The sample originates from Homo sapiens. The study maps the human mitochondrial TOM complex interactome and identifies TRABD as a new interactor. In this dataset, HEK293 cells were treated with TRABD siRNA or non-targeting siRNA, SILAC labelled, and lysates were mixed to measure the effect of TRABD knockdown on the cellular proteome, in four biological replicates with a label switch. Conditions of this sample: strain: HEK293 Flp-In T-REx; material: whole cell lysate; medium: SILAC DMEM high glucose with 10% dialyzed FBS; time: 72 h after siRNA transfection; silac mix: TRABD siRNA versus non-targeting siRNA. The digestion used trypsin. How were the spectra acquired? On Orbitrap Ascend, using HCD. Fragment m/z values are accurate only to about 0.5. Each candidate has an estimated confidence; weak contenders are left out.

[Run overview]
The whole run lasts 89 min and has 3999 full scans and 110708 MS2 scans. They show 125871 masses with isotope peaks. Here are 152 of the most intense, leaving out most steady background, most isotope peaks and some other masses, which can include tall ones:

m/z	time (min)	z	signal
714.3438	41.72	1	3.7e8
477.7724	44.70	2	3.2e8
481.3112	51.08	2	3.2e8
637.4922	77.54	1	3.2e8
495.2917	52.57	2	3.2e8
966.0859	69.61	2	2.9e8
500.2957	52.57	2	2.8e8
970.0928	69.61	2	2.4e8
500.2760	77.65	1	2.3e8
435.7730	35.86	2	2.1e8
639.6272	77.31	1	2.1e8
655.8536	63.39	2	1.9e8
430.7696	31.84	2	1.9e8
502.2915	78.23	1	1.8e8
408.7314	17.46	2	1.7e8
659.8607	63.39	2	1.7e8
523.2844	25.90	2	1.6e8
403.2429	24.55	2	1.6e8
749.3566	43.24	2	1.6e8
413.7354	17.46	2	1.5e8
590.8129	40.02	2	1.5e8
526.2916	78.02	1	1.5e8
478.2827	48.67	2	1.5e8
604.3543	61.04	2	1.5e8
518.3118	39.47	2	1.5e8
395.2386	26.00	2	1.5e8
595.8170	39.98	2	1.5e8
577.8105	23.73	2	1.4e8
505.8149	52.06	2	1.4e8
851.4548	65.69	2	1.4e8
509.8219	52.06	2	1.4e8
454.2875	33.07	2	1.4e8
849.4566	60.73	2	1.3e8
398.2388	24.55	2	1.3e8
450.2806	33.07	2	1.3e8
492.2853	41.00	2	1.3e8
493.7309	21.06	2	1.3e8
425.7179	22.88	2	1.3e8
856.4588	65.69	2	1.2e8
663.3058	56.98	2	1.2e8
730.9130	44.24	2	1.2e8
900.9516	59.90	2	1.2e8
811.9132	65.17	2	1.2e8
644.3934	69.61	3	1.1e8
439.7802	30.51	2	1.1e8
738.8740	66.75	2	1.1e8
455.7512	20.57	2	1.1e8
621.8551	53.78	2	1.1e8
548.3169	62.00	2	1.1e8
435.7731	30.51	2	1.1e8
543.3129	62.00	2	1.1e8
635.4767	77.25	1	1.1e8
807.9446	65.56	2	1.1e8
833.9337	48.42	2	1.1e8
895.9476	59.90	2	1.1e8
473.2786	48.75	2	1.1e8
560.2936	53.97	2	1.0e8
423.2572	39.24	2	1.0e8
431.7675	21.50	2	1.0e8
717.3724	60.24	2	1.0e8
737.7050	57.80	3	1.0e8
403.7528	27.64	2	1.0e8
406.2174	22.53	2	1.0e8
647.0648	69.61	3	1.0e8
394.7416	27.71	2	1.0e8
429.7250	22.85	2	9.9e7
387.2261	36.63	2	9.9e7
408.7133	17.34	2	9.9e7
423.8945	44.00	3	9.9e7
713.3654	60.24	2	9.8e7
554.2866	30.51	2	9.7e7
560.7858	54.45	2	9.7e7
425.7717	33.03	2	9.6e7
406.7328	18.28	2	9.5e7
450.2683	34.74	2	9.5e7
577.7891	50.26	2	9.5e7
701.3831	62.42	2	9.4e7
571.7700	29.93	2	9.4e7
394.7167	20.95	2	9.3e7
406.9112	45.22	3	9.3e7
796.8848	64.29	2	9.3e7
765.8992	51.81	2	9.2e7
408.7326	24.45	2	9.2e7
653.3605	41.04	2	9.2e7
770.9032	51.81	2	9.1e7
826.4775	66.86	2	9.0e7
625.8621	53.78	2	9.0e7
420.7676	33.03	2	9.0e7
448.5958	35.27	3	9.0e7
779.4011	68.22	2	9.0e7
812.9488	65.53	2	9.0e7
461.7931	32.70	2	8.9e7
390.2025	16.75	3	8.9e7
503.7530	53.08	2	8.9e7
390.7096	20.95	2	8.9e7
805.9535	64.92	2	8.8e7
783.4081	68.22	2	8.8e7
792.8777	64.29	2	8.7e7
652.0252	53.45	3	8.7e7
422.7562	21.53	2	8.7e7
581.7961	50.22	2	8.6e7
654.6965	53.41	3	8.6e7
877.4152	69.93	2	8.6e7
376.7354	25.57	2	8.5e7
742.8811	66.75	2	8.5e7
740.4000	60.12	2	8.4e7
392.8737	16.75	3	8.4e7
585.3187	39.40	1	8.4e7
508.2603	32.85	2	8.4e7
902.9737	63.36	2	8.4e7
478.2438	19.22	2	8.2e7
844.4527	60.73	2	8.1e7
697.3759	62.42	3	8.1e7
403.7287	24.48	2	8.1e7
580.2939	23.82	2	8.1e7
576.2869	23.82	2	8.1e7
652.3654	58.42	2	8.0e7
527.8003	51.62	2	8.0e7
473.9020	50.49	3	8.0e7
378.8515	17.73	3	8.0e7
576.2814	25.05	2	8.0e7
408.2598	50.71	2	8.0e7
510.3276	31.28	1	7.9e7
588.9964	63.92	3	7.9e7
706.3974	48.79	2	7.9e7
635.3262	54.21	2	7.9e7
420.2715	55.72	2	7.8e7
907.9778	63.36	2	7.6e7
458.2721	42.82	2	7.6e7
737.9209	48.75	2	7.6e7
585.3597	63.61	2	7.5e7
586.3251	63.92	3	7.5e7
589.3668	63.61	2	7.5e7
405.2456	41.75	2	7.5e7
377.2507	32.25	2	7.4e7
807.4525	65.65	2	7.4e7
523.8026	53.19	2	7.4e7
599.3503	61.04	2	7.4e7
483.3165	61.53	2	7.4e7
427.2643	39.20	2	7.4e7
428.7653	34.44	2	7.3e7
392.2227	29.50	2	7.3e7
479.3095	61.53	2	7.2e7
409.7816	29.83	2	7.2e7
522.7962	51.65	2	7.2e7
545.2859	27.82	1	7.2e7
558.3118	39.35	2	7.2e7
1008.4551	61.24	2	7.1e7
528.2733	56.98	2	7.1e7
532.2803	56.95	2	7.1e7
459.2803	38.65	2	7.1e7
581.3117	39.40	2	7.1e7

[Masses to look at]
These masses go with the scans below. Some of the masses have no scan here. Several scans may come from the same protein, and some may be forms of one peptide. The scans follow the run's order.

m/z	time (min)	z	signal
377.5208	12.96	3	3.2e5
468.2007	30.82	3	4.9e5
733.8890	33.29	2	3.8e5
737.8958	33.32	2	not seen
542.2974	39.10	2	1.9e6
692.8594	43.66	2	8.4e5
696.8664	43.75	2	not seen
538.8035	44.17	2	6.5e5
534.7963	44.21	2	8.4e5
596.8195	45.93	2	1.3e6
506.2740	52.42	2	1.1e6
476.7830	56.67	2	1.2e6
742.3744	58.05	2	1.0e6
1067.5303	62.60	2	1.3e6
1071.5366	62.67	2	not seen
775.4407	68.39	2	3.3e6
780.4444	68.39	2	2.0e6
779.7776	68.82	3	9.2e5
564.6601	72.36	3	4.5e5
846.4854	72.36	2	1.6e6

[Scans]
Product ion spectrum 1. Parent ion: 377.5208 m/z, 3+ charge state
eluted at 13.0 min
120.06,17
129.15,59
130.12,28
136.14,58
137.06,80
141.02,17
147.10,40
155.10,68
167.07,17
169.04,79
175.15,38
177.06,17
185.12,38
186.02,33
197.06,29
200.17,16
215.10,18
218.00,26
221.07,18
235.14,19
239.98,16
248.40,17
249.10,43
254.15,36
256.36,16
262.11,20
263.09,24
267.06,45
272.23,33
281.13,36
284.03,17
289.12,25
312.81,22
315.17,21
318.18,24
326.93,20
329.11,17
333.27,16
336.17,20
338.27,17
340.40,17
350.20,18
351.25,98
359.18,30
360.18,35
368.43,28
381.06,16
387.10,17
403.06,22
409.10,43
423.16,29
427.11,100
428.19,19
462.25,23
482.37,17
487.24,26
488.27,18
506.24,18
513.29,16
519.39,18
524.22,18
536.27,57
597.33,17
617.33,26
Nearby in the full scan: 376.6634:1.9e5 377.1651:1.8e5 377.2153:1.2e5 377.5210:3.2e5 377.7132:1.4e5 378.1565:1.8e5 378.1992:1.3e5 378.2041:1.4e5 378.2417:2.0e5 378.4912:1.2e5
Top candidate: EHC[Carbamidomethyl]PAGQPVK[Label:13C(6)15N(2)] (0.99)
What each peak is:
120.06,17 (?)
129.15,59 (?)
130.12,28 (?)
136.14,58 (?)
137.06,80 (y(1)-18)
141.02,17 (?)
147.10,40 (?)
155.10,68 (y(1))
167.07,17 (?)
169.04,79 (?)
175.15,38 (?)
177.06,17 (?)
185.12,38 (?)
186.02,33 (?)
197.06,29 (?)
200.17,16 (?)
215.10,18 (?)
218.00,26 (?)
221.07,18 (?)
235.14,19 (?)
239.98,16 (?)
248.40,17 (?)
249.10,43 (b(2)-18)
254.15,36 (y(2))
256.36,16 (?)
262.11,20 (?)
263.09,24 (?)
267.06,45 (b(2))
272.23,33 (?)
281.13,36 (?)
284.03,17 (?)
289.12,25 (?)
312.81,22 (?)
315.17,21 (?)
318.18,24 (?)
326.93,20 (?)
329.11,17 (?)
333.27,16 (?)
336.17,20 (?)
338.27,17 (?)
340.40,17 (?)
350.20,18 (?)
351.25,98 (y(3))
359.18,30 (?)
360.18,35 (?)
368.43,28 (?)
381.06,16 (?)
387.10,17 (?)
403.06,22 (?)
409.10,43 (b(3)-18)
423.16,29 (?)
427.11,100 (b(3))
428.19,19 (b(3) M+1)
462.25,23 (y(4)-17)
482.37,17 (?)
487.24,26 (?)
488.27,18 (?)
506.24,18 (?)
513.29,16 (?)
519.39,18 (?)
524.22,18 (b(4))
536.27,57 (y(5))
597.33,17 (?)
617.33,26 (?)

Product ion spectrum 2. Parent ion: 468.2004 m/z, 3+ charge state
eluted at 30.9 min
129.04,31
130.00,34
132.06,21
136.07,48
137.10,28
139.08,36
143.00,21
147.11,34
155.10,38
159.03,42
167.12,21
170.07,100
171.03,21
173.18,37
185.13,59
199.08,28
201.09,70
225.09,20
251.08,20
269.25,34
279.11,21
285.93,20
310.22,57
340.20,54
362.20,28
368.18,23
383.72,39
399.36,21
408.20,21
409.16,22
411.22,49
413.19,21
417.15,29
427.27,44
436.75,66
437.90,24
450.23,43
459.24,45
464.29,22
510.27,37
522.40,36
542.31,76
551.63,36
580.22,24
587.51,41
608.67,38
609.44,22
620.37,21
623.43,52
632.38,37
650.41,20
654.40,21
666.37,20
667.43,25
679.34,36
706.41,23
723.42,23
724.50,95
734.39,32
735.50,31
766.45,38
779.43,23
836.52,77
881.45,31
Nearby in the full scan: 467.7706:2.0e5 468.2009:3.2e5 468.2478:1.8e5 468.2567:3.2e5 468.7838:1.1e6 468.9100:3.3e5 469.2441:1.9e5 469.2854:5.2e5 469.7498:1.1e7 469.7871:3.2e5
Top candidate: WGDYDSHDIER[Label:13C(6)15N(4)] (0.99)
What each peak is:
129.04,31 (?)
130.00,34 (?)
132.06,21 (?)
136.07,48 (Imm-Y)
137.10,28 (?)
139.08,36 (?)
143.00,21 (?)
147.11,34 (?)
155.10,38 (?)
159.03,42 (Imm-W)
167.12,21 (y(1)-18)
170.07,100 (?)
171.03,21 (?)
173.18,37 (?)
185.13,59 (y(1))
199.08,28 (?)
201.09,70 (?)
225.09,20 (?)
251.08,20 (?)
269.25,34 (?)
279.11,21 (?)
285.93,20 (?)
310.22,57 (?)
340.20,54 (y(5)^2)
362.20,28 (?)
368.18,23 (?)
383.72,39 (y(6)^2)
399.36,21 (?)
408.20,21 (?)
409.16,22 (?)
411.22,49 (?)
413.19,21 (?)
417.15,29 (?)
427.27,44 (y(3))
436.75,66 (?)
437.90,24 (?)
450.23,43 (?)
459.24,45 (?)
464.29,22 (?)
510.27,37 (?)
522.40,36 (?)
542.31,76 (y(4))
551.63,36 (?)
580.22,24 (y(9)^2)
587.51,41 (?)
608.67,38 (y(10)^2)
609.44,22 (?)
620.37,21 (?)
623.43,52 (?)
632.38,37 (?)
650.41,20 (?)
654.40,21 (?)
666.37,20 (?)
667.43,25 (?)
679.34,36 (y(5))
706.41,23 (?)
723.42,23 (?)
724.50,95 (?)
734.39,32 (?)
735.50,31 (?)
766.45,38 (y(6))
779.43,23 (?)
836.52,77 (?)
881.45,31 (y(7))

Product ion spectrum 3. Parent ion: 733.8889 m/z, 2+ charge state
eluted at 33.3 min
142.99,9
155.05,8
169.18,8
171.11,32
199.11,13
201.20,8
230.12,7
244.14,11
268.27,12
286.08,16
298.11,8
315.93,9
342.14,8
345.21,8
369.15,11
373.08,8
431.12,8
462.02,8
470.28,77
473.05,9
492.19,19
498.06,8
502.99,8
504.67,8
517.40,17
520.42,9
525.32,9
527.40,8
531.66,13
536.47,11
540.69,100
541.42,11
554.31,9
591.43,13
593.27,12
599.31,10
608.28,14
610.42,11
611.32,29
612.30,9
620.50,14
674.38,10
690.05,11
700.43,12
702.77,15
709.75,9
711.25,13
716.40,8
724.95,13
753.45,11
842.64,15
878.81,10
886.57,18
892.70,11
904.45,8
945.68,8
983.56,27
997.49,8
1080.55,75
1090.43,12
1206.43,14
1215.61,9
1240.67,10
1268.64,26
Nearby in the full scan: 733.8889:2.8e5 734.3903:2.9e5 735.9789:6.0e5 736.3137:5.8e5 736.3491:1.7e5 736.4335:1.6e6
Top candidate: VVSTPPSVTEPPEK (0.99)
What each peak is:
142.99,9 (?)
155.05,8 (?)
169.18,8 (?)
171.11,32 (a(2))
199.11,13 (b(2))
201.20,8 (?)
230.12,7 (?)
244.14,11 (?)
268.27,12 (b(3)-18)
286.08,16 (b(3))
298.11,8 (?)
315.93,9 (?)
342.14,8 (?)
345.21,8 (?)
369.15,11 (b(4)-18)
373.08,8 (y(3))
431.12,8 (?)
462.02,8 (?)
470.28,77 (y(4))
473.05,9 (?)
492.19,19 (y(9)^2)
498.06,8 (?)
502.99,8 (?)
504.67,8 (?)
517.40,17 (?)
520.42,9 (?)
525.32,9 (?)
527.40,8 (?)
531.66,13 (?)
536.47,11 (?)
540.69,100 (y(10)^2)
541.42,11 (?)
554.31,9 (?)
591.43,13 (y(11)^2)
593.27,12 (?)
599.31,10 (y(5))
608.28,14 (?)
610.42,11 (?)
611.32,29 (?)
612.30,9 (?)
620.50,14 (?)
674.38,10 (?)
690.05,11 (?)
700.43,12 (y(6))
702.77,15 (?)
709.75,9 (?)
711.25,13 (?)
716.40,8 (?)
724.95,13 (prec-18^2)
753.45,11 (?)
842.64,15 (?)
878.81,10 (?)
886.57,18 (y(8))
892.70,11 (?)
904.45,8 (?)
945.68,8 (?)
983.56,27 (y(9))
997.49,8 (b(10))
1080.55,75 (y(10))
1090.43,12 (?)
1206.43,14 (?)
1215.61,9 (?)
1240.67,10 (?)
1268.64,26 (y(12))

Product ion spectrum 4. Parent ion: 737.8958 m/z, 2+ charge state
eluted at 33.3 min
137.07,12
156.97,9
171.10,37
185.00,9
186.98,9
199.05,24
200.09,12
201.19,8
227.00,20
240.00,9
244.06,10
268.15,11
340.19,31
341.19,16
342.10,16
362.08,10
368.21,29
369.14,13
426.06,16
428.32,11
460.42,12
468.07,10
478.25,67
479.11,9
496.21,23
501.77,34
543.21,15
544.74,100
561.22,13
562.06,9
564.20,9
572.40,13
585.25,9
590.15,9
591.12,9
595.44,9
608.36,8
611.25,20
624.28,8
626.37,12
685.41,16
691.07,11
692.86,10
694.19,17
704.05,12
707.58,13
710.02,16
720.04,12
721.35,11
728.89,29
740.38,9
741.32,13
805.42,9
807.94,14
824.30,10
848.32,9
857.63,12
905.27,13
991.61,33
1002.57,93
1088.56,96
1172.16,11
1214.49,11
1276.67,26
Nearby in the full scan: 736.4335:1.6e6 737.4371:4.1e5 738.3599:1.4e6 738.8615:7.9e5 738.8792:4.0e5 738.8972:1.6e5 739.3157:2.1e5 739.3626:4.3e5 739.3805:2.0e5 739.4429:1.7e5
Compared with scan 3, the neutral mass is about 8.01 Da heavier. Shared peaks include scan 3's b(2). Moved by the same mass, divided by the ion's charge: that scan's y(4) to 478.25, y(9) to 991.61, y(9)^2 to 496.21, y(10) to 1088.56, y(10)^2 to 544.74.
Top candidate: VVSTPPSVTEPPEK[Label:13C(6)15N(2)] (0.90)
What each peak is:
137.07,12 (y(1)-18)
156.97,9 (?)
171.10,37 (a(2))
185.00,9 (?)
186.98,9 (?)
199.05,24 (b(2))
200.09,12 (?)
201.19,8 (?)
227.00,20 (?)
240.00,9 (?)
244.06,10 (?)
268.15,11 (b(3)-18)
340.19,31 (?)
341.19,16 (?)
342.10,16 (?)
362.08,10 (?)
368.21,29 (?)
369.14,13 (?)
426.06,16 (?)
428.32,11 (?)
460.42,12 (?)
468.07,10 (?)
478.25,67 (y(4))
479.11,9 (y(4) M+1)
496.21,23 (y(9)^2)
501.77,34 (?)
543.21,15 (?)
544.74,100 (y(10)^2)
561.22,13 (?)
562.06,9 (?)
564.20,9 (?)
572.40,13 (?)
585.25,9 (?)
590.15,9 (?)
591.12,9 (?)
595.44,9 (y(11)^2)
608.36,8 (?)
611.25,20 (?)
624.28,8 (?)
626.37,12 (?)
685.41,16 (?)
691.07,11 (?)
692.86,10 (?)
694.19,17 (?)
704.05,12 (?)
707.58,13 (?)
710.02,16 (?)
720.04,12 (?)
721.35,11 (?)
728.89,29 (prec-18^2)
740.38,9 (?)
741.32,13 (?)
805.42,9 (?)
807.94,14 (?)
824.30,10 (?)
848.32,9 (?)
857.63,12 (?)
905.27,13 (?)
991.61,33 (y(9))
1002.57,93 (?)
1088.56,96 (y(10))
1172.16,11 (?)
1214.49,11 (?)
1276.67,26 (y(12))

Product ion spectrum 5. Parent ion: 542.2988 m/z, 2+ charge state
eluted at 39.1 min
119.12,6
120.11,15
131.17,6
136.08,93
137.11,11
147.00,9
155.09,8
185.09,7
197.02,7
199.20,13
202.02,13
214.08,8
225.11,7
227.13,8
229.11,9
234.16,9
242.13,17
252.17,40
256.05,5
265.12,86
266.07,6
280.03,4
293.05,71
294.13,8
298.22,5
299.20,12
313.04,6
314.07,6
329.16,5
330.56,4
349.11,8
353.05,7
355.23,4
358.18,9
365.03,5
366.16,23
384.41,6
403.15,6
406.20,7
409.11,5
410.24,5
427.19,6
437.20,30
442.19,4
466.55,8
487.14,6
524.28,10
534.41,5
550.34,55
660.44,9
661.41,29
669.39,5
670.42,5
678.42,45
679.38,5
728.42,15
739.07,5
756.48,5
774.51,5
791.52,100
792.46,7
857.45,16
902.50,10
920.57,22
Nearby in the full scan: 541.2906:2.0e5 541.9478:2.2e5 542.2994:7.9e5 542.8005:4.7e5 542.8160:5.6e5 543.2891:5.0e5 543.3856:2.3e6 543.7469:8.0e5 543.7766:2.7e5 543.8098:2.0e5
Top candidate: YELQLANPK[Label:13C(6)15N(2)] (0.99)
What each peak is:
119.12,6 (?)
120.11,15 (?)
131.17,6 (?)
136.08,93 (?)
137.11,11 (?)
147.00,9 (?)
155.09,8 (y(1))
185.09,7 (?)
197.02,7 (?)
199.20,13 (?)
202.02,13 (?)
214.08,8 (?)
225.11,7 (?)
227.13,8 (?)
229.11,9 (?)
234.16,9 (y(2)-18)
242.13,17 (?)
252.17,40 (y(2))
256.05,5 (?)
265.12,86 (a(2))
266.07,6 (?)
280.03,4 (?)
293.05,71 (b(2))
294.13,8 (?)
298.22,5 (?)
299.20,12 (?)
313.04,6 (?)
314.07,6 (?)
329.16,5 (?)
330.56,4 (?)
349.11,8 (y(3)-17)
353.05,7 (?)
355.23,4 (?)
358.18,9 (?)
365.03,5 (?)
366.16,23 (y(3))
384.41,6 (?)
403.15,6 (?)
406.20,7 (b(3))
409.11,5 (?)
410.24,5 (?)
427.19,6 (?)
437.20,30 (y(4))
442.19,4 (?)
466.55,8 (?)
487.14,6 (?)
524.28,10 (?)
534.41,5 (?)
550.34,55 (y(5))
660.44,9 (?)
661.41,29 (y(6)-17)
669.39,5 (?)
670.42,5 (?)
678.42,45 (y(6))
679.38,5 (y(6) M+1)
728.42,15 (?)
739.07,5 (?)
756.48,5 (?)
774.51,5 (y(7)-17)
791.52,100 (y(7))
792.46,7 (y(7) M+1)
857.45,16 (?)
902.50,10 (y(8)-18)
920.57,22 (y(8))

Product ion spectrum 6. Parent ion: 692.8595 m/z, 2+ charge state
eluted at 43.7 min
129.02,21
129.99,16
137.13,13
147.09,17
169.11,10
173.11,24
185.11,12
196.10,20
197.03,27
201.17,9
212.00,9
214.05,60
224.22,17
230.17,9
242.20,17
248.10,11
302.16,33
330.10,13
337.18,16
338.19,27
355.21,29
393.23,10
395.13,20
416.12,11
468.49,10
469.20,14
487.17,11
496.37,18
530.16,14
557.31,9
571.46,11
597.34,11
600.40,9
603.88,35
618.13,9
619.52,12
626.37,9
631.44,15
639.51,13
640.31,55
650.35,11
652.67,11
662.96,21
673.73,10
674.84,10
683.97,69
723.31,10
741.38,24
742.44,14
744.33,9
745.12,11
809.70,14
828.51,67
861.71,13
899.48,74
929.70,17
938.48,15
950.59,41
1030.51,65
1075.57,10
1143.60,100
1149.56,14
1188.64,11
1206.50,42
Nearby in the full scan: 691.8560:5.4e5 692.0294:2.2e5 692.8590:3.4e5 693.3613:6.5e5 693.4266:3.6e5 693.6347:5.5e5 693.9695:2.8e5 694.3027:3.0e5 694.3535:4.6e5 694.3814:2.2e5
Top candidate: QILMASGSTTFTK (0.99)
What each peak is:
129.02,21 (?)
129.99,16 (?)
137.13,13 (?)
147.09,17 (y(1))
169.11,10 (?)
173.11,24 (?)
185.11,12 (?)
196.10,20 (?)
197.03,27 (?)
201.17,9 (?)
212.00,9 (?)
214.05,60 (a(2))
224.22,17 (b(2)-18)
230.17,9 (y(2)-18)
242.20,17 (b(2))
248.10,11 (y(2))
302.16,33 (?)
330.10,13 (?)
337.18,16 (b(3)-18)
338.19,27 (b(3)-17)
355.21,29 (b(3))
393.23,10 (?)
395.13,20 (y(3))
416.12,11 (?)
468.49,10 (?)
469.20,14 (b(4)-17)
487.17,11 (?)
496.37,18 (y(4))
530.16,14 (?)
557.31,9 (b(5))
571.46,11 (?)
597.34,11 (y(5))
600.40,9 (?)
603.88,35 (?)
618.13,9 (?)
619.52,12 (?)
626.37,9 (b(6)-18)
631.44,15 (?)
639.51,13 (?)
640.31,55 (?)
650.35,11 (?)
652.67,11 (?)
662.96,21 (?)
673.73,10 (?)
674.84,10 (?)
683.97,69 (prec-18^2)
723.31,10 (?)
741.38,24 (y(7))
742.44,14 (y(7) M+1)
744.33,9 (?)
745.12,11 (?)
809.70,14 (?)
828.51,67 (y(8))
861.71,13 (?)
899.48,74 (y(9))
929.70,17 (?)
938.48,15 (?)
950.59,41 (?)
1030.51,65 (y(10))
1075.57,10 (?)
1143.60,100 (y(11))
1149.56,14 (?)
1188.64,11 (?)
1206.50,42 (?)

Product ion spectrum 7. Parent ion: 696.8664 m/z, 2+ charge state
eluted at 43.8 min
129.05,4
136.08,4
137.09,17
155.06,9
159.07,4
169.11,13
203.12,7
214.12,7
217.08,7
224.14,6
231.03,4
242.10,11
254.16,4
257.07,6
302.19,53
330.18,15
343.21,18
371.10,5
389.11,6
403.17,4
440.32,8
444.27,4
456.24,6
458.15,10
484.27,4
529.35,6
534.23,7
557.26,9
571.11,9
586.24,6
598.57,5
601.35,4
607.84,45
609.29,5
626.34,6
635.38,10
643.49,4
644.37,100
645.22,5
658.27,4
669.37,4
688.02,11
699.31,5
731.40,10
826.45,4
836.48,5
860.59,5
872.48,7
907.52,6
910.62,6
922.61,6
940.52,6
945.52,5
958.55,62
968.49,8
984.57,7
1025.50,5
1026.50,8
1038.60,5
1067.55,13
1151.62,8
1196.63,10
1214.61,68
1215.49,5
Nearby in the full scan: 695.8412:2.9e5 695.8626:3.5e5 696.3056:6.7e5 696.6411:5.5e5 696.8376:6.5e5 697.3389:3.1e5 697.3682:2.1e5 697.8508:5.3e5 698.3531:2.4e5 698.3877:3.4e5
Relative to scan 6, the neutral mass is about 8.01 Da heavier. The peaks in common include scan 6's b(2) and b(5). Moved by the same mass: that scan's y(1) to 155.06, y(3) to 403.17, y(8) to 836.48, y(9) to 907.52, y(10) to 1038.60.
Top candidate: QILMASGSTTFTK[Label:13C(6)15N(2)] (0.98)
What each peak is:
129.05,4 (?)
136.08,4 (?)
137.09,17 (y(1)-18)
155.06,9 (y(1))
159.07,4 (?)
169.11,13 (?)
203.12,7 (?)
214.12,7 (a(2))
217.08,7 (?)
224.14,6 (b(2)-18)
231.03,4 (?)
242.10,11 (b(2))
254.16,4 (?)
257.07,6 (?)
302.19,53 (?)
330.18,15 (?)
343.21,18 (?)
371.10,5 (?)
389.11,6 (?)
403.17,4 (y(3))
440.32,8 (?)
444.27,4 (?)
456.24,6 (?)
458.15,10 (a(4))
484.27,4 (?)
529.35,6 (a(5))
534.23,7 (?)
557.26,9 (b(5))
571.11,9 (?)
586.24,6 (?)
598.57,5 (?)
601.35,4 (?)
607.84,45 (?)
609.29,5 (?)
626.34,6 (b(6)-18)
635.38,10 (?)
643.49,4 (?)
644.37,100 (b(6))
645.22,5 (b(6) M+1)
658.27,4 (?)
669.37,4 (?)
688.02,11 (prec-18^2)
699.31,5 (?)
731.40,10 (y(7)-18)
826.45,4 (?)
836.48,5 (y(8))
860.59,5 (?)
872.48,7 (b(9)-17)
907.52,6 (y(9))
910.62,6 (?)
922.61,6 (?)
940.52,6 (?)
945.52,5 (?)
958.55,62 (?)
968.49,8 (?)
984.57,7 (?)
1025.50,5 (?)
1026.50,8 (?)
1038.60,5 (y(10))
1067.55,13 (?)
1151.62,8 (y(11))
1196.63,10 (?)
1214.61,68 (?)
1215.49,5 (?)

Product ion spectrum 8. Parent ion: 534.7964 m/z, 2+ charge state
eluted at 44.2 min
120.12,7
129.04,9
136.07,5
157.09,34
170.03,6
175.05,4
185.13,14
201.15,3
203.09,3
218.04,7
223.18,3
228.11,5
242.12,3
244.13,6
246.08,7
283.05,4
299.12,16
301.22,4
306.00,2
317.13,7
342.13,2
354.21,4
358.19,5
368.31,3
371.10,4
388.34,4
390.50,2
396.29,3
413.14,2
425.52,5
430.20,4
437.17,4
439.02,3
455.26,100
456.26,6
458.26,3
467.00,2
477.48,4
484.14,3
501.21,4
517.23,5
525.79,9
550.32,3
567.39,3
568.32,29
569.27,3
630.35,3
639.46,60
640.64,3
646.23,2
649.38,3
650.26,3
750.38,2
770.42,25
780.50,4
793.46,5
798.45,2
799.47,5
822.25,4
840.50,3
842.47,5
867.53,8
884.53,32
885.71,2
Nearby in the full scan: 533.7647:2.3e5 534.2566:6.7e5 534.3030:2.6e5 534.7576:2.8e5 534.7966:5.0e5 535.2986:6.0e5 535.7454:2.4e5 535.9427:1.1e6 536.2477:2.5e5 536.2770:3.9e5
Top candidate: ALNMAIPGGPK (0.99)
What each peak is:
120.12,7 (?)
129.04,9 (y(1)-18)
136.07,5 (?)
157.09,34 (a(2))
170.03,6 (?)
175.05,4 (?)
185.13,14 (b(2))
201.15,3 (?)
203.09,3 (?)
218.04,7 (?)
223.18,3 (?)
228.11,5 (?)
242.12,3 (?)
244.13,6 (y(2))
246.08,7 (?)
283.05,4 (?)
299.12,16 (b(3))
301.22,4 (y(3))
306.00,2 (?)
317.13,7 (?)
342.13,2 (?)
354.21,4 (?)
358.19,5 (y(4))
368.31,3 (?)
371.10,4 (?)
388.34,4 (?)
390.50,2 (?)
396.29,3 (?)
413.14,2 (b(4)-17)
425.52,5 (?)
430.20,4 (b(4))
437.17,4 (?)
439.02,3 (?)
455.26,100 (y(5))
456.26,6 (y(5) M+1)
458.26,3 (?)
467.00,2 (?)
477.48,4 (?)
484.14,3 (b(5)-17)
501.21,4 (b(5))
517.23,5 (?)
525.79,9 (prec-18^2)
550.32,3 (?)
567.39,3 (?)
568.32,29 (y(6))
569.27,3 (y(6) M+1)
630.35,3 (?)
639.46,60 (y(7))
640.64,3 (y(7) M+1)
646.23,2 (?)
649.38,3 (?)
650.26,3 (?)
750.38,2 (b(8)-18)
770.42,25 (y(8))
780.50,4 (?)
793.46,5 (?)
798.45,2 (?)
799.47,5 (?)
822.25,4 (?)
840.50,3 (?)
842.47,5 (?)
867.53,8 (y(9)-17)
884.53,32 (y(9))
885.71,2 (y(9) M+1)

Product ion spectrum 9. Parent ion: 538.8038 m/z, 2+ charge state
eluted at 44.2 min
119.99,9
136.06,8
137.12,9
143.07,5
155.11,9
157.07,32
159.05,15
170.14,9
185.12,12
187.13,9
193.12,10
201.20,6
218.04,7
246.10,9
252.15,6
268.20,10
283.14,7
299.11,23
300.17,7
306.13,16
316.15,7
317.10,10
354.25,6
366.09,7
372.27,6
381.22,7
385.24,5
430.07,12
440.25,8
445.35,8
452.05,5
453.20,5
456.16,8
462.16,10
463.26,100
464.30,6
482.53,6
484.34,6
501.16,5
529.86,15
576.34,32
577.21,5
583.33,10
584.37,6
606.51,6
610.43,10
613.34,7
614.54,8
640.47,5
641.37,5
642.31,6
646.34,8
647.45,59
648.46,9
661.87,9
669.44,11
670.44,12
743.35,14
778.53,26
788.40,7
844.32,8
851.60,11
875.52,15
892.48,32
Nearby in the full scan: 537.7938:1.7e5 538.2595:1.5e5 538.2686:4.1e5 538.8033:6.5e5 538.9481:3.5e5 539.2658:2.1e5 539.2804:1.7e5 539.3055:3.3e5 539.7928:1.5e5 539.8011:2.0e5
Compared with scan 8, this peptide measures about 8.01 Da heavier. Recurring here: scan 8's b(2), b(3), b(4) and b(5). Shifted by that mass: that scan's y(2) to 252.15, y(4) to 366.09, y(5) to 463.26, y(6) to 576.34, y(7) to 647.45.
Top candidate: ALNMAIPGGPK[Label:13C(6)15N(2)] (0.99)
What each peak is:
119.99,9 (?)
136.06,8 (?)
137.12,9 (y(1)-18)
143.07,5 (?)
155.11,9 (y(1))
157.07,32 (a(2))
159.05,15 (?)
170.14,9 (?)
185.12,12 (b(2))
187.13,9 (?)
193.12,10 (?)
201.20,6 (?)
218.04,7 (?)
246.10,9 (?)
252.15,6 (y(2))
268.20,10 (?)
283.14,7 (?)
299.11,23 (b(3))
300.17,7 (?)
306.13,16 (?)
316.15,7 (?)
317.10,10 (?)
354.25,6 (?)
366.09,7 (y(4))
372.27,6 (?)
381.22,7 (?)
385.24,5 (?)
430.07,12 (b(4))
440.25,8 (?)
445.35,8 (?)
452.05,5 (?)
453.20,5 (?)
456.16,8 (?)
462.16,10 (?)
463.26,100 (y(5))
464.30,6 (y(5) M+1)
482.53,6 (?)
484.34,6 (b(5)-17)
501.16,5 (b(5))
529.86,15 (prec-18^2)
576.34,32 (y(6))
577.21,5 (y(6) M+1)
583.33,10 (?)
584.37,6 (?)
606.51,6 (?)
610.43,10 (?)
613.34,7 (?)
614.54,8 (?)
640.47,5 (?)
641.37,5 (?)
642.31,6 (?)
646.34,8 (?)
647.45,59 (y(7))
648.46,9 (y(7) M+1)
661.87,9 (?)
669.44,11 (?)
670.44,12 (?)
743.35,14 (?)
778.53,26 (y(8))
788.40,7 (?)
844.32,8 (?)
851.60,11 (?)
875.52,15 (?)
892.48,32 (y(9))

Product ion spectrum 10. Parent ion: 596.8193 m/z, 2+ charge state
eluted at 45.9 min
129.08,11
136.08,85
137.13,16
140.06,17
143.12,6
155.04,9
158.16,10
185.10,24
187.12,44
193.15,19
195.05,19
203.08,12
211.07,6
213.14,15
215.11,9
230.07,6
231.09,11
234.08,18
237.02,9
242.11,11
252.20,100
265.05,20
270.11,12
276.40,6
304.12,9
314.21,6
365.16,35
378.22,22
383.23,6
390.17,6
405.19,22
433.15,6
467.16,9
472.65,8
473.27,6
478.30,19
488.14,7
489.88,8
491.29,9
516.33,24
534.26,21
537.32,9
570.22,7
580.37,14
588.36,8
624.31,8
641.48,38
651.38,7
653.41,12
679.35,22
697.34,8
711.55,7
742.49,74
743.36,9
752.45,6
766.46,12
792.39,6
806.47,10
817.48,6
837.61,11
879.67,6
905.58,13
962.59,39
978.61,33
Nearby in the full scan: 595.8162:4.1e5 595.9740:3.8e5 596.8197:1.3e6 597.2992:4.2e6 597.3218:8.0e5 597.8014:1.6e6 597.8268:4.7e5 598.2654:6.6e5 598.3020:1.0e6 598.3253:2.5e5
Top candidate: ETGYTYILPK[Label:13C(6)15N(2)] (0.99)
What each peak is:
129.08,11 (?)
136.08,85 (Imm-Y)
137.13,16 (?)
140.06,17 (?)
143.12,6 (?)
155.04,9 (y(1))
158.16,10 (?)
185.10,24 (?)
187.12,44 (?)
193.15,19 (?)
195.05,19 (?)
203.08,12 (a(2))
211.07,6 (?)
213.14,15 (b(2)-18)
215.11,9 (?)
230.07,6 (?)
231.09,11 (b(2))
234.08,18 (?)
237.02,9 (?)
242.11,11 (?)
252.20,100 (y(2))
265.05,20 (?)
270.11,12 (b(3)-18)
276.40,6 (?)
304.12,9 (?)
314.21,6 (?)
365.16,35 (y(3))
378.22,22 (?)
383.23,6 (?)
390.17,6 (?)
405.19,22 (?)
433.15,6 (b(4)-18)
467.16,9 (?)
472.65,8 (?)
473.27,6 (?)
478.30,19 (y(4))
488.14,7 (?)
489.88,8 (?)
491.29,9 (?)
516.33,24 (?)
534.26,21 (b(5)-18)
537.32,9 (?)
570.22,7 (?)
580.37,14 (?)
588.36,8 (?)
624.31,8 (?)
641.48,38 (y(5))
651.38,7 (?)
653.41,12 (?)
679.35,22 (?)
697.34,8 (b(6)-18)
711.55,7 (?)
742.49,74 (y(6))
743.36,9 (y(6) M+1)
752.45,6 (?)
766.46,12 (?)
792.39,6 (?)
806.47,10 (?)
817.48,6 (?)
837.61,11 (?)
879.67,6 (?)
905.58,13 (y(7))
962.59,39 (y(8))
978.61,33 (?)

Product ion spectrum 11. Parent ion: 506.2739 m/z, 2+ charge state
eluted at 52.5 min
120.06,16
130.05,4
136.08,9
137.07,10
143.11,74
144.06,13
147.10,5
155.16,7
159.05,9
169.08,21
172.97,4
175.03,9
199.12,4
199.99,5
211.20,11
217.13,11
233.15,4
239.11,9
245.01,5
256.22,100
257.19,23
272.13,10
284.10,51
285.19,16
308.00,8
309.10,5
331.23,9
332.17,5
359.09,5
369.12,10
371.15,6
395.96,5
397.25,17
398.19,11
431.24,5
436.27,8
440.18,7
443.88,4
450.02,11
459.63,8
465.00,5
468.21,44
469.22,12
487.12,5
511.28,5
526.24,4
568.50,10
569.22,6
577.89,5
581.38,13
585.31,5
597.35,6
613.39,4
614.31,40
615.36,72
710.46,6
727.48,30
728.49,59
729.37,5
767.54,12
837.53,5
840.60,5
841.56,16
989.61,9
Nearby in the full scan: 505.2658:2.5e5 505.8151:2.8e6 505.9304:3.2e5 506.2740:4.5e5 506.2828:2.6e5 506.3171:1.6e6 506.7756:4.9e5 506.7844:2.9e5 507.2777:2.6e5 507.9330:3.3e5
Top candidate: LMWIPDTK[Label:13C(6)15N(2)] (0.99)
What each peak is:
120.06,16 (?)
130.05,4 (?)
136.08,9 (?)
137.07,10 (y(1)-18)
143.11,74 (?)
144.06,13 (?)
147.10,5 (?)
155.16,7 (y(1))
159.05,9 (Imm-W)
169.08,21 (?)
172.97,4 (?)
175.03,9 (?)
199.12,4 (?)
199.99,5 (?)
211.20,11 (?)
217.13,11 (a(2))
233.15,4 (?)
239.11,9 (y(2)-17)
245.01,5 (b(2))
256.22,100 (y(2))
257.19,23 (?)
272.13,10 (?)
284.10,51 (?)
285.19,16 (?)
308.00,8 (?)
309.10,5 (?)
331.23,9 (?)
332.17,5 (?)
359.09,5 (?)
369.12,10 (?)
371.15,6 (y(3))
395.96,5 (?)
397.25,17 (?)
398.19,11 (?)
431.24,5 (b(3))
436.27,8 (?)
440.18,7 (?)
443.88,4 (?)
450.02,11 (y(7)^2)
459.63,8 (?)
465.00,5 (?)
468.21,44 (y(4))
469.22,12 (y(4) M+1)
487.12,5 (?)
511.28,5 (?)
526.24,4 (b(4)-18)
568.50,10 (?)
569.22,6 (?)
577.89,5 (?)
581.38,13 (y(5))
585.31,5 (?)
597.35,6 (?)
613.39,4 (a(5))
614.31,40 (?)
615.36,72 (?)
710.46,6 (?)
727.48,30 (?)
728.49,59 (?)
729.37,5 (?)
767.54,12 (y(6))
837.53,5 (?)
840.60,5 (?)
841.56,16 (?)
989.61,9 (?)

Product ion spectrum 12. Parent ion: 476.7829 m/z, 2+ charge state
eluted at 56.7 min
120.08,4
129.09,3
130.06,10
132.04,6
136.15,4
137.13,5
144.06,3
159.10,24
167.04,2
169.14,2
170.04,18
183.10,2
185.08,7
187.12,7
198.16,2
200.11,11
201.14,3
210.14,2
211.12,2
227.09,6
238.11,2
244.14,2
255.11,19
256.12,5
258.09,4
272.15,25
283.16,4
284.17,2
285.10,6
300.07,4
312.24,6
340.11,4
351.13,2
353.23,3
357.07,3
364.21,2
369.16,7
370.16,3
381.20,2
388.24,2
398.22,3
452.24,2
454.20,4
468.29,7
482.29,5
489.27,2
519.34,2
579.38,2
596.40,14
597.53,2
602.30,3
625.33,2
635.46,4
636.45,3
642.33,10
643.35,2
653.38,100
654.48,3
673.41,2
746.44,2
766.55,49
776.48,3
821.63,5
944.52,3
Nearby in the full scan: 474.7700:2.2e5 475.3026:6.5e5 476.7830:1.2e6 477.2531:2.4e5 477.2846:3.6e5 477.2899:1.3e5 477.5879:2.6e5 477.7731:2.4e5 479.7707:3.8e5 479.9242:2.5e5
Top candidate: WLGNLLAR[Label:13C(6)15N(4)] (0.99)
What each peak is:
120.08,4 (?)
129.09,3 (?)
130.06,10 (?)
132.04,6 (?)
136.15,4 (?)
137.13,5 (?)
144.06,3 (?)
159.10,24 (?)
167.04,2 (y(1)-18)
169.14,2 (?)
170.04,18 (?)
183.10,2 (?)
185.08,7 (y(1))
187.12,7 (?)
198.16,2 (?)
200.11,11 (?)
201.14,3 (?)
210.14,2 (?)
211.12,2 (?)
227.09,6 (?)
238.11,2 (y(2)-18)
244.14,2 (?)
255.11,19 (?)
256.12,5 (y(2))
258.09,4 (?)
272.15,25 (a(2))
283.16,4 (?)
284.17,2 (?)
285.10,6 (?)
300.07,4 (b(2))
312.24,6 (?)
340.11,4 (?)
351.13,2 (?)
353.23,3 (?)
357.07,3 (b(3))
364.21,2 (?)
369.16,7 (y(3))
370.16,3 (?)
381.20,2 (?)
388.24,2 (?)
398.22,3 (?)
452.24,2 (?)
454.20,4 (b(4)-17)
468.29,7 (?)
482.29,5 (y(4))
489.27,2 (?)
519.34,2 (?)
579.38,2 (y(5)-17)
596.40,14 (y(5))
597.53,2 (y(5) M+1)
602.30,3 (?)
625.33,2 (?)
635.46,4 (?)
636.45,3 (?)
642.33,10 (?)
643.35,2 (?)
653.38,100 (y(6))
654.48,3 (y(6) M+1)
673.41,2 (?)
746.44,2 (?)
766.55,49 (y(7))
776.48,3 (?)
821.63,5 (?)
944.52,3 (?)

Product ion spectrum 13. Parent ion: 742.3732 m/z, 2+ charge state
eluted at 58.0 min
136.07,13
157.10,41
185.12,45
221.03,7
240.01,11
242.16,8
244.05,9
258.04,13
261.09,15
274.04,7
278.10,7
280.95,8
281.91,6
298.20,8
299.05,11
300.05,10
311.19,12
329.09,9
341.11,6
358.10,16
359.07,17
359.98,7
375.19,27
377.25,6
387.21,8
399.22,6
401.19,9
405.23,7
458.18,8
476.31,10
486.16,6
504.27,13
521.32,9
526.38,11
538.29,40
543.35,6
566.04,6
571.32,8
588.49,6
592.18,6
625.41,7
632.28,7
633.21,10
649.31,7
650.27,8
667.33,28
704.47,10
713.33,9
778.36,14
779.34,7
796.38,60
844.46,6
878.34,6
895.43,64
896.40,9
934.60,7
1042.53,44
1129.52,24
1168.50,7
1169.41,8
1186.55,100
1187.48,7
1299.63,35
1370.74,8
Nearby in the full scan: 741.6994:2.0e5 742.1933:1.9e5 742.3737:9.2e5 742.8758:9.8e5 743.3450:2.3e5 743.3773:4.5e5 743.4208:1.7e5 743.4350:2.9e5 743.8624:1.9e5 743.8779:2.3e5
Top candidate: LALGSFVEEYNNK (0.99)
What each peak is:
136.07,13 (Imm-Y)
157.10,41 (a(2))
185.12,45 (b(2))
221.03,7 (?)
240.01,11 (?)
242.16,8 (?)
244.05,9 (y(2)-17)
258.04,13 (?)
261.09,15 (y(2))
274.04,7 (?)
278.10,7 (?)
280.95,8 (?)
281.91,6 (?)
298.20,8 (b(3))
299.05,11 (?)
300.05,10 (?)
311.19,12 (?)
329.09,9 (?)
341.11,6 (?)
358.10,16 (y(3)-17)
359.07,17 (?)
359.98,7 (?)
375.19,27 (y(3))
377.25,6 (?)
387.21,8 (?)
399.22,6 (?)
401.19,9 (?)
405.23,7 (?)
458.18,8 (?)
476.31,10 (?)
486.16,6 (?)
504.27,13 (?)
521.32,9 (y(4)-17)
526.38,11 (?)
538.29,40 (y(4))
543.35,6 (?)
566.04,6 (?)
571.32,8 (b(6)-18)
588.49,6 (?)
592.18,6 (?)
625.41,7 (?)
632.28,7 (?)
633.21,10 (?)
649.31,7 (y(5)-18)
650.27,8 (?)
667.33,28 (y(5))
704.47,10 (?)
713.33,9 (?)
778.36,14 (y(6)-18)
779.34,7 (?)
796.38,60 (y(6))
844.46,6 (?)
878.34,6 (y(7)-17)
895.43,64 (y(7))
896.40,9 (y(7) M+1)
934.60,7 (?)
1042.53,44 (y(8))
1129.52,24 (y(9))
1168.50,7 (y(10)-18)
1169.41,8 (?)
1186.55,100 (y(10))
1187.48,7 (y(10) M+1)
1299.63,35 (y(11))
1370.74,8 (y(12))

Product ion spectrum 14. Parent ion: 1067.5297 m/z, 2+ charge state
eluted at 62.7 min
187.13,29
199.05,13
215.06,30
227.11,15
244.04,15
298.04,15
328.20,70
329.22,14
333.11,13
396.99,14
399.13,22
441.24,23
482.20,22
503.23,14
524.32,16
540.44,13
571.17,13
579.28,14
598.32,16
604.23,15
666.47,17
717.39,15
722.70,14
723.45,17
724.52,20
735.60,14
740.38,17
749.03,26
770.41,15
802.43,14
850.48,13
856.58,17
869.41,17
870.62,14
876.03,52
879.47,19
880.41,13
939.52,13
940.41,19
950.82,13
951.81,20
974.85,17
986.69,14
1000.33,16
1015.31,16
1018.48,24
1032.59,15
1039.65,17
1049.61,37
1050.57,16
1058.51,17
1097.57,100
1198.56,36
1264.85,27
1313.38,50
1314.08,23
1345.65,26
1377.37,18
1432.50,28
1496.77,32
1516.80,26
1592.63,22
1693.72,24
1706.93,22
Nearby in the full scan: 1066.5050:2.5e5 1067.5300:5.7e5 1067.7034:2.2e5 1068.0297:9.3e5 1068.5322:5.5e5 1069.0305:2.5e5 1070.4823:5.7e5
Top candidate: TIIITC[Carbamidomethyl]SFTPGSC[Carbamidomethyl]TLTAYK (0.99)
What each peak is:
187.13,29 (a(2))
199.05,13 (?)
215.06,30 (b(2))
227.11,15 (?)
244.04,15 (?)
298.04,15 (?)
328.20,70 (b(3))
329.22,14 (?)
333.11,13 (?)
396.99,14 (?)
399.13,22 (?)
441.24,23 (b(4))
482.20,22 (y(4))
503.23,14 (?)
524.32,16 (b(5)-18)
540.44,13 (?)
571.17,13 (?)
579.28,14 (?)
598.32,16 (?)
604.23,15 (?)
666.47,17 (?)
717.39,15 (?)
722.70,14 (?)
723.45,17 (?)
724.52,20 (?)
735.60,14 (?)
740.38,17 (?)
749.03,26 (?)
770.41,15 (?)
802.43,14 (?)
850.48,13 (?)
856.58,17 (?)
869.41,17 (?)
870.62,14 (?)
876.03,52 (?)
879.47,19 (?)
880.41,13 (?)
939.52,13 (?)
940.41,19 (?)
950.82,13 (?)
951.81,20 (?)
974.85,17 (?)
986.69,14 (?)
1000.33,16 (y(9))
1015.31,16 (?)
1018.48,24 (?)
1032.59,15 (?)
1039.65,17 (?)
1049.61,37 (?)
1050.57,16 (?)
1058.51,17 (prec-18^2)
1097.57,100 (y(10))
1198.56,36 (y(11))
1264.85,27 (?)
1313.38,50 (?)
1314.08,23 (?)
1345.65,26 (y(12))
1377.37,18 (?)
1432.50,28 (y(13))
1496.77,32 (?)
1516.80,26 (?)
1592.63,22 (y(14))
1693.72,24 (y(15))
1706.93,22 (?)

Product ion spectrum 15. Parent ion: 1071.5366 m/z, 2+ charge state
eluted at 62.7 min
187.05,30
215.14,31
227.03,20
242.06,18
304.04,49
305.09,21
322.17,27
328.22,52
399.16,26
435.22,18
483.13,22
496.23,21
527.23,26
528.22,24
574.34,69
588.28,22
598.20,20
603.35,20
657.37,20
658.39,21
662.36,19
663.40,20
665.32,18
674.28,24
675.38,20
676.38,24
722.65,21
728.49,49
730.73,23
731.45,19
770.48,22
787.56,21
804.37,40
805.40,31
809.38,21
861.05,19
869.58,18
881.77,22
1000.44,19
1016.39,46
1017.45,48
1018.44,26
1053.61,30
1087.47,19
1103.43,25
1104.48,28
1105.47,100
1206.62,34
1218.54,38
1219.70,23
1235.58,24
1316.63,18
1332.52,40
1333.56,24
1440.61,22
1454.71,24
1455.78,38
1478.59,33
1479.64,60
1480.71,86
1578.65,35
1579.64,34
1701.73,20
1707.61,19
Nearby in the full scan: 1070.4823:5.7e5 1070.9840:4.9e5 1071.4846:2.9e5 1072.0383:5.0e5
Compared with scan 14, the neutral mass is about 8.01 Da heavier. Recurring here: that scan's b(2) and b(3). Shifted by that mass: scan 14's y(10) to 1105.47, y(11) to 1206.62, y(13) to 1440.61, y(15) to 1701.73.
Top candidate: TIIITC[Carbamidomethyl]SFTPGSC[Carbamidomethyl]TLTAYK[Label:13C(6)15N(2)] (0.85); else another sequence or form (0.15)
What each peak is:
187.05,30 (a(2))
215.14,31 (b(2))
227.03,20 (?)
242.06,18 (?)
304.04,49 (?)
305.09,21 (?)
322.17,27 (?)
328.22,52 (b(3))
399.16,26 (?)
435.22,18 (?)
483.13,22 (?)
496.23,21 (?)
527.23,26 (?)
528.22,24 (?)
574.34,69 (?)
588.28,22 (?)
598.20,20 (?)
603.35,20 (y(5))
657.37,20 (?)
658.39,21 (?)
662.36,19 (?)
663.40,20 (?)
665.32,18 (?)
674.28,24 (a(6))
675.38,20 (?)
676.38,24 (?)
722.65,21 (?)
728.49,49 (?)
730.73,23 (?)
731.45,19 (?)
770.48,22 (?)
787.56,21 (?)
804.37,40 (?)
805.40,31 (?)
809.38,21 (?)
861.05,19 (?)
869.58,18 (?)
881.77,22 (?)
1000.44,19 (?)
1016.39,46 (?)
1017.45,48 (?)
1018.44,26 (?)
1053.61,30 (?)
1087.47,19 (y(10)-18)
1103.43,25 (?)
1104.48,28 (?)
1105.47,100 (y(10))
1206.62,34 (y(11))
1218.54,38 (?)
1219.70,23 (?)
1235.58,24 (?)
1316.63,18 (?)
1332.52,40 (?)
1333.56,24 (?)
1440.61,22 (y(13))
1454.71,24 (?)
1455.78,38 (?)
1478.59,33 (?)
1479.64,60 (?)
1480.71,86 (?)
1578.65,35 (?)
1579.64,34 (?)
1701.73,20 (y(15))
1707.61,19 (?)

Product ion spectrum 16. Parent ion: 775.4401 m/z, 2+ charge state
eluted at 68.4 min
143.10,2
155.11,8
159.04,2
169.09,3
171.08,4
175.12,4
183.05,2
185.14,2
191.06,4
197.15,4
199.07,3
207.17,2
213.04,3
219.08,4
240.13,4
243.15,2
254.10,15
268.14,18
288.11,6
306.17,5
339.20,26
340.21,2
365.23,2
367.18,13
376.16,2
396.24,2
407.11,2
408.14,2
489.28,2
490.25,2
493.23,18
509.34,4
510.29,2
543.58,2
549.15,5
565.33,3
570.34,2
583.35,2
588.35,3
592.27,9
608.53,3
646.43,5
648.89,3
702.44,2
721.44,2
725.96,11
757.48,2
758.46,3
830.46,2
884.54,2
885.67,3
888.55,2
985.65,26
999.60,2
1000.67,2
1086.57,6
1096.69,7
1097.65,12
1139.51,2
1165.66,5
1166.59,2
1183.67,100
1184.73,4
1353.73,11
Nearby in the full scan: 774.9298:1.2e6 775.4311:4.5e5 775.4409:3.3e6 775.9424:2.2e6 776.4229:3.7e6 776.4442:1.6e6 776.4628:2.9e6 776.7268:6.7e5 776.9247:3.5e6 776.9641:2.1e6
Top candidate: VPGLPTPIENMILR (0.99)
What each peak is:
143.10,2 (?)
155.11,8 (?)
159.04,2 (?)
169.09,3 (a(2))
171.08,4 (?)
175.12,4 (y(1))
183.05,2 (?)
185.14,2 (?)
191.06,4 (?)
197.15,4 (b(2))
199.07,3 (?)
207.17,2 (?)
213.04,3 (?)
219.08,4 (?)
240.13,4 (?)
243.15,2 (?)
254.10,15 (b(3))
268.14,18 (?)
288.11,6 (y(2))
306.17,5 (?)
339.20,26 (a(4))
340.21,2 (?)
365.23,2 (?)
367.18,13 (b(4))
376.16,2 (?)
396.24,2 (?)
407.11,2 (?)
408.14,2 (?)
489.28,2 (?)
490.25,2 (?)
493.23,18 (y(8)^2)
509.34,4 (?)
510.29,2 (?)
543.58,2 (?)
549.15,5 (?)
565.33,3 (b(6))
570.34,2 (?)
583.35,2 (?)
588.35,3 (?)
592.27,9 (y(10)^2)
608.53,3 (?)
646.43,5 (y(5))
648.89,3 (y(11)^2)
702.44,2 (?)
721.44,2 (?)
725.96,11 (y(13)^2)
757.48,2 (?)
758.46,3 (?)
830.46,2 (?)
884.54,2 (?)
885.67,3 (?)
888.55,2 (y(7))
985.65,26 (y(8))
999.60,2 (?)
1000.67,2 (b(10)-18)
1086.57,6 (y(9))
1096.69,7 (?)
1097.65,12 (?)
1139.51,2 (?)
1165.66,5 (y(10)-18)
1166.59,2 (?)
1183.67,100 (y(10))
1184.73,4 (y(10) M+1)
1353.73,11 (y(12))

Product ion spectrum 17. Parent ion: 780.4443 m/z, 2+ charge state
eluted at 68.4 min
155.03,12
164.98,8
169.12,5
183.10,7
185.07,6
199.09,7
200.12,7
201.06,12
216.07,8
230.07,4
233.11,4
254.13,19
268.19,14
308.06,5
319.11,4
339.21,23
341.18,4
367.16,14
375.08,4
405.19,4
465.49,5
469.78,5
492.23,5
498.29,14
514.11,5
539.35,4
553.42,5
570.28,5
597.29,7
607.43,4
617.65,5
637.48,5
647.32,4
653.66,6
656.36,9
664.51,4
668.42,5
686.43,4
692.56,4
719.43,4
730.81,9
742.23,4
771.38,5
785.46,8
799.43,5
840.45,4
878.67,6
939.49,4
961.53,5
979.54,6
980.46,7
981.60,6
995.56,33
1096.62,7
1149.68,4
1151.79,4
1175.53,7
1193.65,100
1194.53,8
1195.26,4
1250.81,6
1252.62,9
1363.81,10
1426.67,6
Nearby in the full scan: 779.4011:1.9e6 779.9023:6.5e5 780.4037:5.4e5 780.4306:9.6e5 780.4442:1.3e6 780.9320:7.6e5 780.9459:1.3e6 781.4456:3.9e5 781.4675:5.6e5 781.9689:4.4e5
Against scan 16, the neutral mass is about 10.01 Da heavier. The peaks in common include that scan's b(3) and b(4). Shifted by that mass, divided by the ion's charge: that scan's y(1) to 185.07, y(5) to 656.36, y(8) to 995.56, y(8)^2 to 498.29, y(9) to 1096.62.
Top candidate: VPGLPTPIENMILR[Label:13C(6)15N(4)] (0.99)
What each peak is:
155.03,12 (?)
164.98,8 (?)
169.12,5 (a(2))
183.10,7 (?)
185.07,6 (y(1))
199.09,7 (?)
200.12,7 (?)
201.06,12 (?)
216.07,8 (?)
230.07,4 (?)
233.11,4 (?)
254.13,19 (b(3))
268.19,14 (?)
308.06,5 (?)
319.11,4 (?)
339.21,23 (a(4))
341.18,4 (?)
367.16,14 (b(4))
375.08,4 (?)
405.19,4 (?)
465.49,5 (?)
469.78,5 (?)
492.23,5 (?)
498.29,14 (y(8)^2)
514.11,5 (?)
539.35,4 (?)
553.42,5 (?)
570.28,5 (?)
597.29,7 (y(10)^2)
607.43,4 (?)
617.65,5 (?)
637.48,5 (?)
647.32,4 (?)
653.66,6 (?)
656.36,9 (y(5))
664.51,4 (?)
668.42,5 (?)
686.43,4 (?)
692.56,4 (?)
719.43,4 (?)
730.81,9 (y(13)^2)
742.23,4 (?)
771.38,5 (?)
785.46,8 (y(6))
799.43,5 (?)
840.45,4 (?)
878.67,6 (?)
939.49,4 (?)
961.53,5 (?)
979.54,6 (?)
980.46,7 (?)
981.60,6 (?)
995.56,33 (y(8))
1096.62,7 (y(9))
1149.68,4 (b(11))
1151.79,4 (?)
1175.53,7 (?)
1193.65,100 (y(10))
1194.53,8 (y(10) M+1)
1195.26,4 (?)
1250.81,6 (?)
1252.62,9 (?)
1363.81,10 (y(12))
1426.67,6 (?)

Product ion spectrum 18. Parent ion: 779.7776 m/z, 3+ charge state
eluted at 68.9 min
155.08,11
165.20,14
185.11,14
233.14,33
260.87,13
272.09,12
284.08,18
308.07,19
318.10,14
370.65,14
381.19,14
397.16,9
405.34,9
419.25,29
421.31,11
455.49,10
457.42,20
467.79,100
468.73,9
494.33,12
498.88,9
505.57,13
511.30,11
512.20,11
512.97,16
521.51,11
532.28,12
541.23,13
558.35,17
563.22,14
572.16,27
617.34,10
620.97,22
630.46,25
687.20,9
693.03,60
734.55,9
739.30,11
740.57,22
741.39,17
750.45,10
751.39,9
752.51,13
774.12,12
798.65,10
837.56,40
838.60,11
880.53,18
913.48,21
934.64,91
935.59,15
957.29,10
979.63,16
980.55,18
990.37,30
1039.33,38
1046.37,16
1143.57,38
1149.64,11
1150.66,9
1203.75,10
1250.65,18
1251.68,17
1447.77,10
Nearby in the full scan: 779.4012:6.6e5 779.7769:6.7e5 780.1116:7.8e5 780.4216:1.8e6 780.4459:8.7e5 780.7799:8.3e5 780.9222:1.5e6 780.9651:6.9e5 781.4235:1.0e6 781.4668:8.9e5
Top candidate: LFPPWIK[Label:13C(6)15N(2)]PADTEPPPLLVYK[Label:13C(6)15N(2)] (0.99)
What each peak is:
155.08,11 (y(1))
165.20,14 (?)
185.11,14 (?)
233.14,33 (a(2))
260.87,13 (?)
272.09,12 (?)
284.08,18 (?)
308.07,19 (?)
318.10,14 (y(2))
370.65,14 (?)
381.19,14 (?)
397.16,9 (?)
405.34,9 (?)
419.25,29 (?)
421.31,11 (?)
455.49,10 (b(4))
457.42,20 (?)
467.79,100 (y(8)^2)
468.73,9 (?)
494.33,12 (b(8)^2)
498.88,9 (?)
505.57,13 (?)
511.30,11 (?)
512.20,11 (?)
512.97,16 (?)
521.51,11 (?)
532.28,12 (?)
541.23,13 (?)
558.35,17 (?)
563.22,14 (?)
572.16,27 (?)
617.34,10 (?)
620.97,22 (?)
630.46,25 (?)
687.20,9 (?)
693.03,60 (y(18)^3)
734.55,9 (?)
739.30,11 (?)
740.57,22 (y(6))
741.39,17 (?)
750.45,10 (?)
751.39,9 (?)
752.51,13 (?)
774.12,12 (prec-18^3)
798.65,10 (?)
837.56,40 (y(7))
838.60,11 (y(7) M+1)
880.53,18 (?)
913.48,21 (?)
934.64,91 (y(8))
935.59,15 (y(8) M+1)
957.29,10 (?)
979.63,16 (?)
980.55,18 (?)
990.37,30 (?)
1039.33,38 (y(18)^2)
1046.37,16 (?)
1143.57,38 (?)
1149.64,11 (?)
1150.66,9 (?)
1203.75,10 (?)
1250.65,18 (?)
1251.68,17 (?)
1447.77,10 (y(13))

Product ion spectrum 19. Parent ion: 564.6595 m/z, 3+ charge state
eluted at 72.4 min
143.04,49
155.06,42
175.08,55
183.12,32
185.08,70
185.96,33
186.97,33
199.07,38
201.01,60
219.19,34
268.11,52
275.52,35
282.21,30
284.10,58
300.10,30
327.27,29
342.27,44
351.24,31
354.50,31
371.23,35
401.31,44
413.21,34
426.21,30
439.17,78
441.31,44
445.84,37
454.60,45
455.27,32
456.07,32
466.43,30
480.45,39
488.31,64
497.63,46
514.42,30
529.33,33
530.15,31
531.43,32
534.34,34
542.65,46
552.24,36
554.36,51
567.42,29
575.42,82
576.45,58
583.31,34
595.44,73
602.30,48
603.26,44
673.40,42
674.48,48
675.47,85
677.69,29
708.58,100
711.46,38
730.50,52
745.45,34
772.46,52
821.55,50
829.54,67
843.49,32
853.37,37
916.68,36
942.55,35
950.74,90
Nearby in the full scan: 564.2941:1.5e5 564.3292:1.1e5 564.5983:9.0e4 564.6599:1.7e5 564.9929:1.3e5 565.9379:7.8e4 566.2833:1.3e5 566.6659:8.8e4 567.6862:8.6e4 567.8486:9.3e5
Top candidate: EAVVNTQELLDLLVK[Label:13C(6)15N(2)] (0.99)
What each peak is:
143.04,49 (?)
155.06,42 (y(1))
175.08,55 (?)
183.12,32 (?)
185.08,70 (?)
185.96,33 (?)
186.97,33 (?)
199.07,38 (?)
201.01,60 (b(2))
219.19,34 (?)
268.11,52 (?)
275.52,35 (?)
282.21,30 (?)
284.10,58 (?)
300.10,30 (b(3))
327.27,29 (?)
342.27,44 (?)
351.24,31 (?)
354.50,31 (?)
371.23,35 (?)
401.31,44 (?)
413.21,34 (?)
426.21,30 (?)
439.17,78 (?)
441.31,44 (?)
445.84,37 (?)
454.60,45 (?)
455.27,32 (?)
456.07,32 (?)
466.43,30 (?)
480.45,39 (y(4))
488.31,64 (?)
497.63,46 (?)
514.42,30 (?)
529.33,33 (?)
530.15,31 (?)
531.43,32 (?)
534.34,34 (?)
542.65,46 (?)
552.24,36 (?)
554.36,51 (?)
567.42,29 (?)
575.42,82 (?)
576.45,58 (?)
583.31,34 (?)
595.44,73 (y(5))
602.30,48 (?)
603.26,44 (?)
673.40,42 (?)
674.48,48 (?)
675.47,85 (?)
677.69,29 (?)
708.58,100 (y(6))
711.46,38 (?)
730.50,52 (?)
745.45,34 (?)
772.46,52 (?)
821.55,50 (y(7))
829.54,67 (?)
843.49,32 (?)
853.37,37 (?)
916.68,36 (?)
942.55,35 (?)
950.74,90 (y(8))

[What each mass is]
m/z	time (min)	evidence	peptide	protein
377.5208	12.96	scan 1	EHC[Carbamidomethyl]PAGQPVK[Label:13C(6)15N(2)]	PRPF8
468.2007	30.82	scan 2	WGDYDSHDIER[Label:13C(6)15N(4)]	PRPF8
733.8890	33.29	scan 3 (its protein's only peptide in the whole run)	VVSTPPSVTEPPEK	AKAP1 (rests on one peptide)
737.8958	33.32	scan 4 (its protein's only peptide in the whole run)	VVSTPPSVTEPPEK[Label:13C(6)15N(2)]	AKAP1 (rests on one peptide)
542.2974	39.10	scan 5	YELQLANPK[Label:13C(6)15N(2)]	PRPF8
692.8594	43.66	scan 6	QILMASGSTTFTK	PRPF8
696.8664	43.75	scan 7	QILMASGSTTFTK[Label:13C(6)15N(2)]	PRPF8
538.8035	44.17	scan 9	ALNMAIPGGPK[Label:13C(6)15N(2)]	PRPF8
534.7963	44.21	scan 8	ALNMAIPGGPK	PRPF8
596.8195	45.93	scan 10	ETGYTYILPK[Label:13C(6)15N(2)]	PRPF8
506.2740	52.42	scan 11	LMWIPDTK[Label:13C(6)15N(2)]	DCAF7
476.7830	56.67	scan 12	WLGNLLAR[Label:13C(6)15N(4)]	PRPF8
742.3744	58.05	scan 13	LALGSFVEEYNNK	DCAF7
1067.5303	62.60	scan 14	TIIITC[Carbamidomethyl]SFTPGSC[Carbamidomethyl]TLTAYK	PRPF8
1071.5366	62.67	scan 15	TIIITC[Carbamidomethyl]SFTPGSC[Carbamidomethyl]TLTAYK[Label:13C(6)15N(2)]	PRPF8
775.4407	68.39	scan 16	VPGLPTPIENMILR	PRPF8
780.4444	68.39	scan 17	VPGLPTPIENMILR[Label:13C(6)15N(4)]	PRPF8
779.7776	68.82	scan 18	LFPPWIK[Label:13C(6)15N(2)]PADTEPPPLLVYK[Label:13C(6)15N(2)]	PRPF8
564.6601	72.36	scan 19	EAVVNTQELLDLLVK[Label:13C(6)15N(2)]	PRPF8
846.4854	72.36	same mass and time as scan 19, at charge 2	EAVVNTQELLDLLVK[Label:13C(6)15N(2)]	PRPF8

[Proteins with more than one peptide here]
- Scans 1, 2, 5, 6, 7, 8, 9, 10, 12, 14, 15, 16, 17, 18 and 19: 11 peptides of Pre-mRNA-processing-splicing factor 8 (PRPF8, Q6P2Q9). These scans cover residues 268-278, 433-442, 651-658, 728-741, 935-954, 1246-1258, 1276-1290, 1668-1678, 2099-2108, 2211-2229 and 2294-2302 of its 2335 residues.
- Scans 11 and 13: 2 peptides of DDB1- and CUL4-associated factor 7 (DCAF7, P61962). These scans cover residues 34-46 and 74-81 of its 342 residues.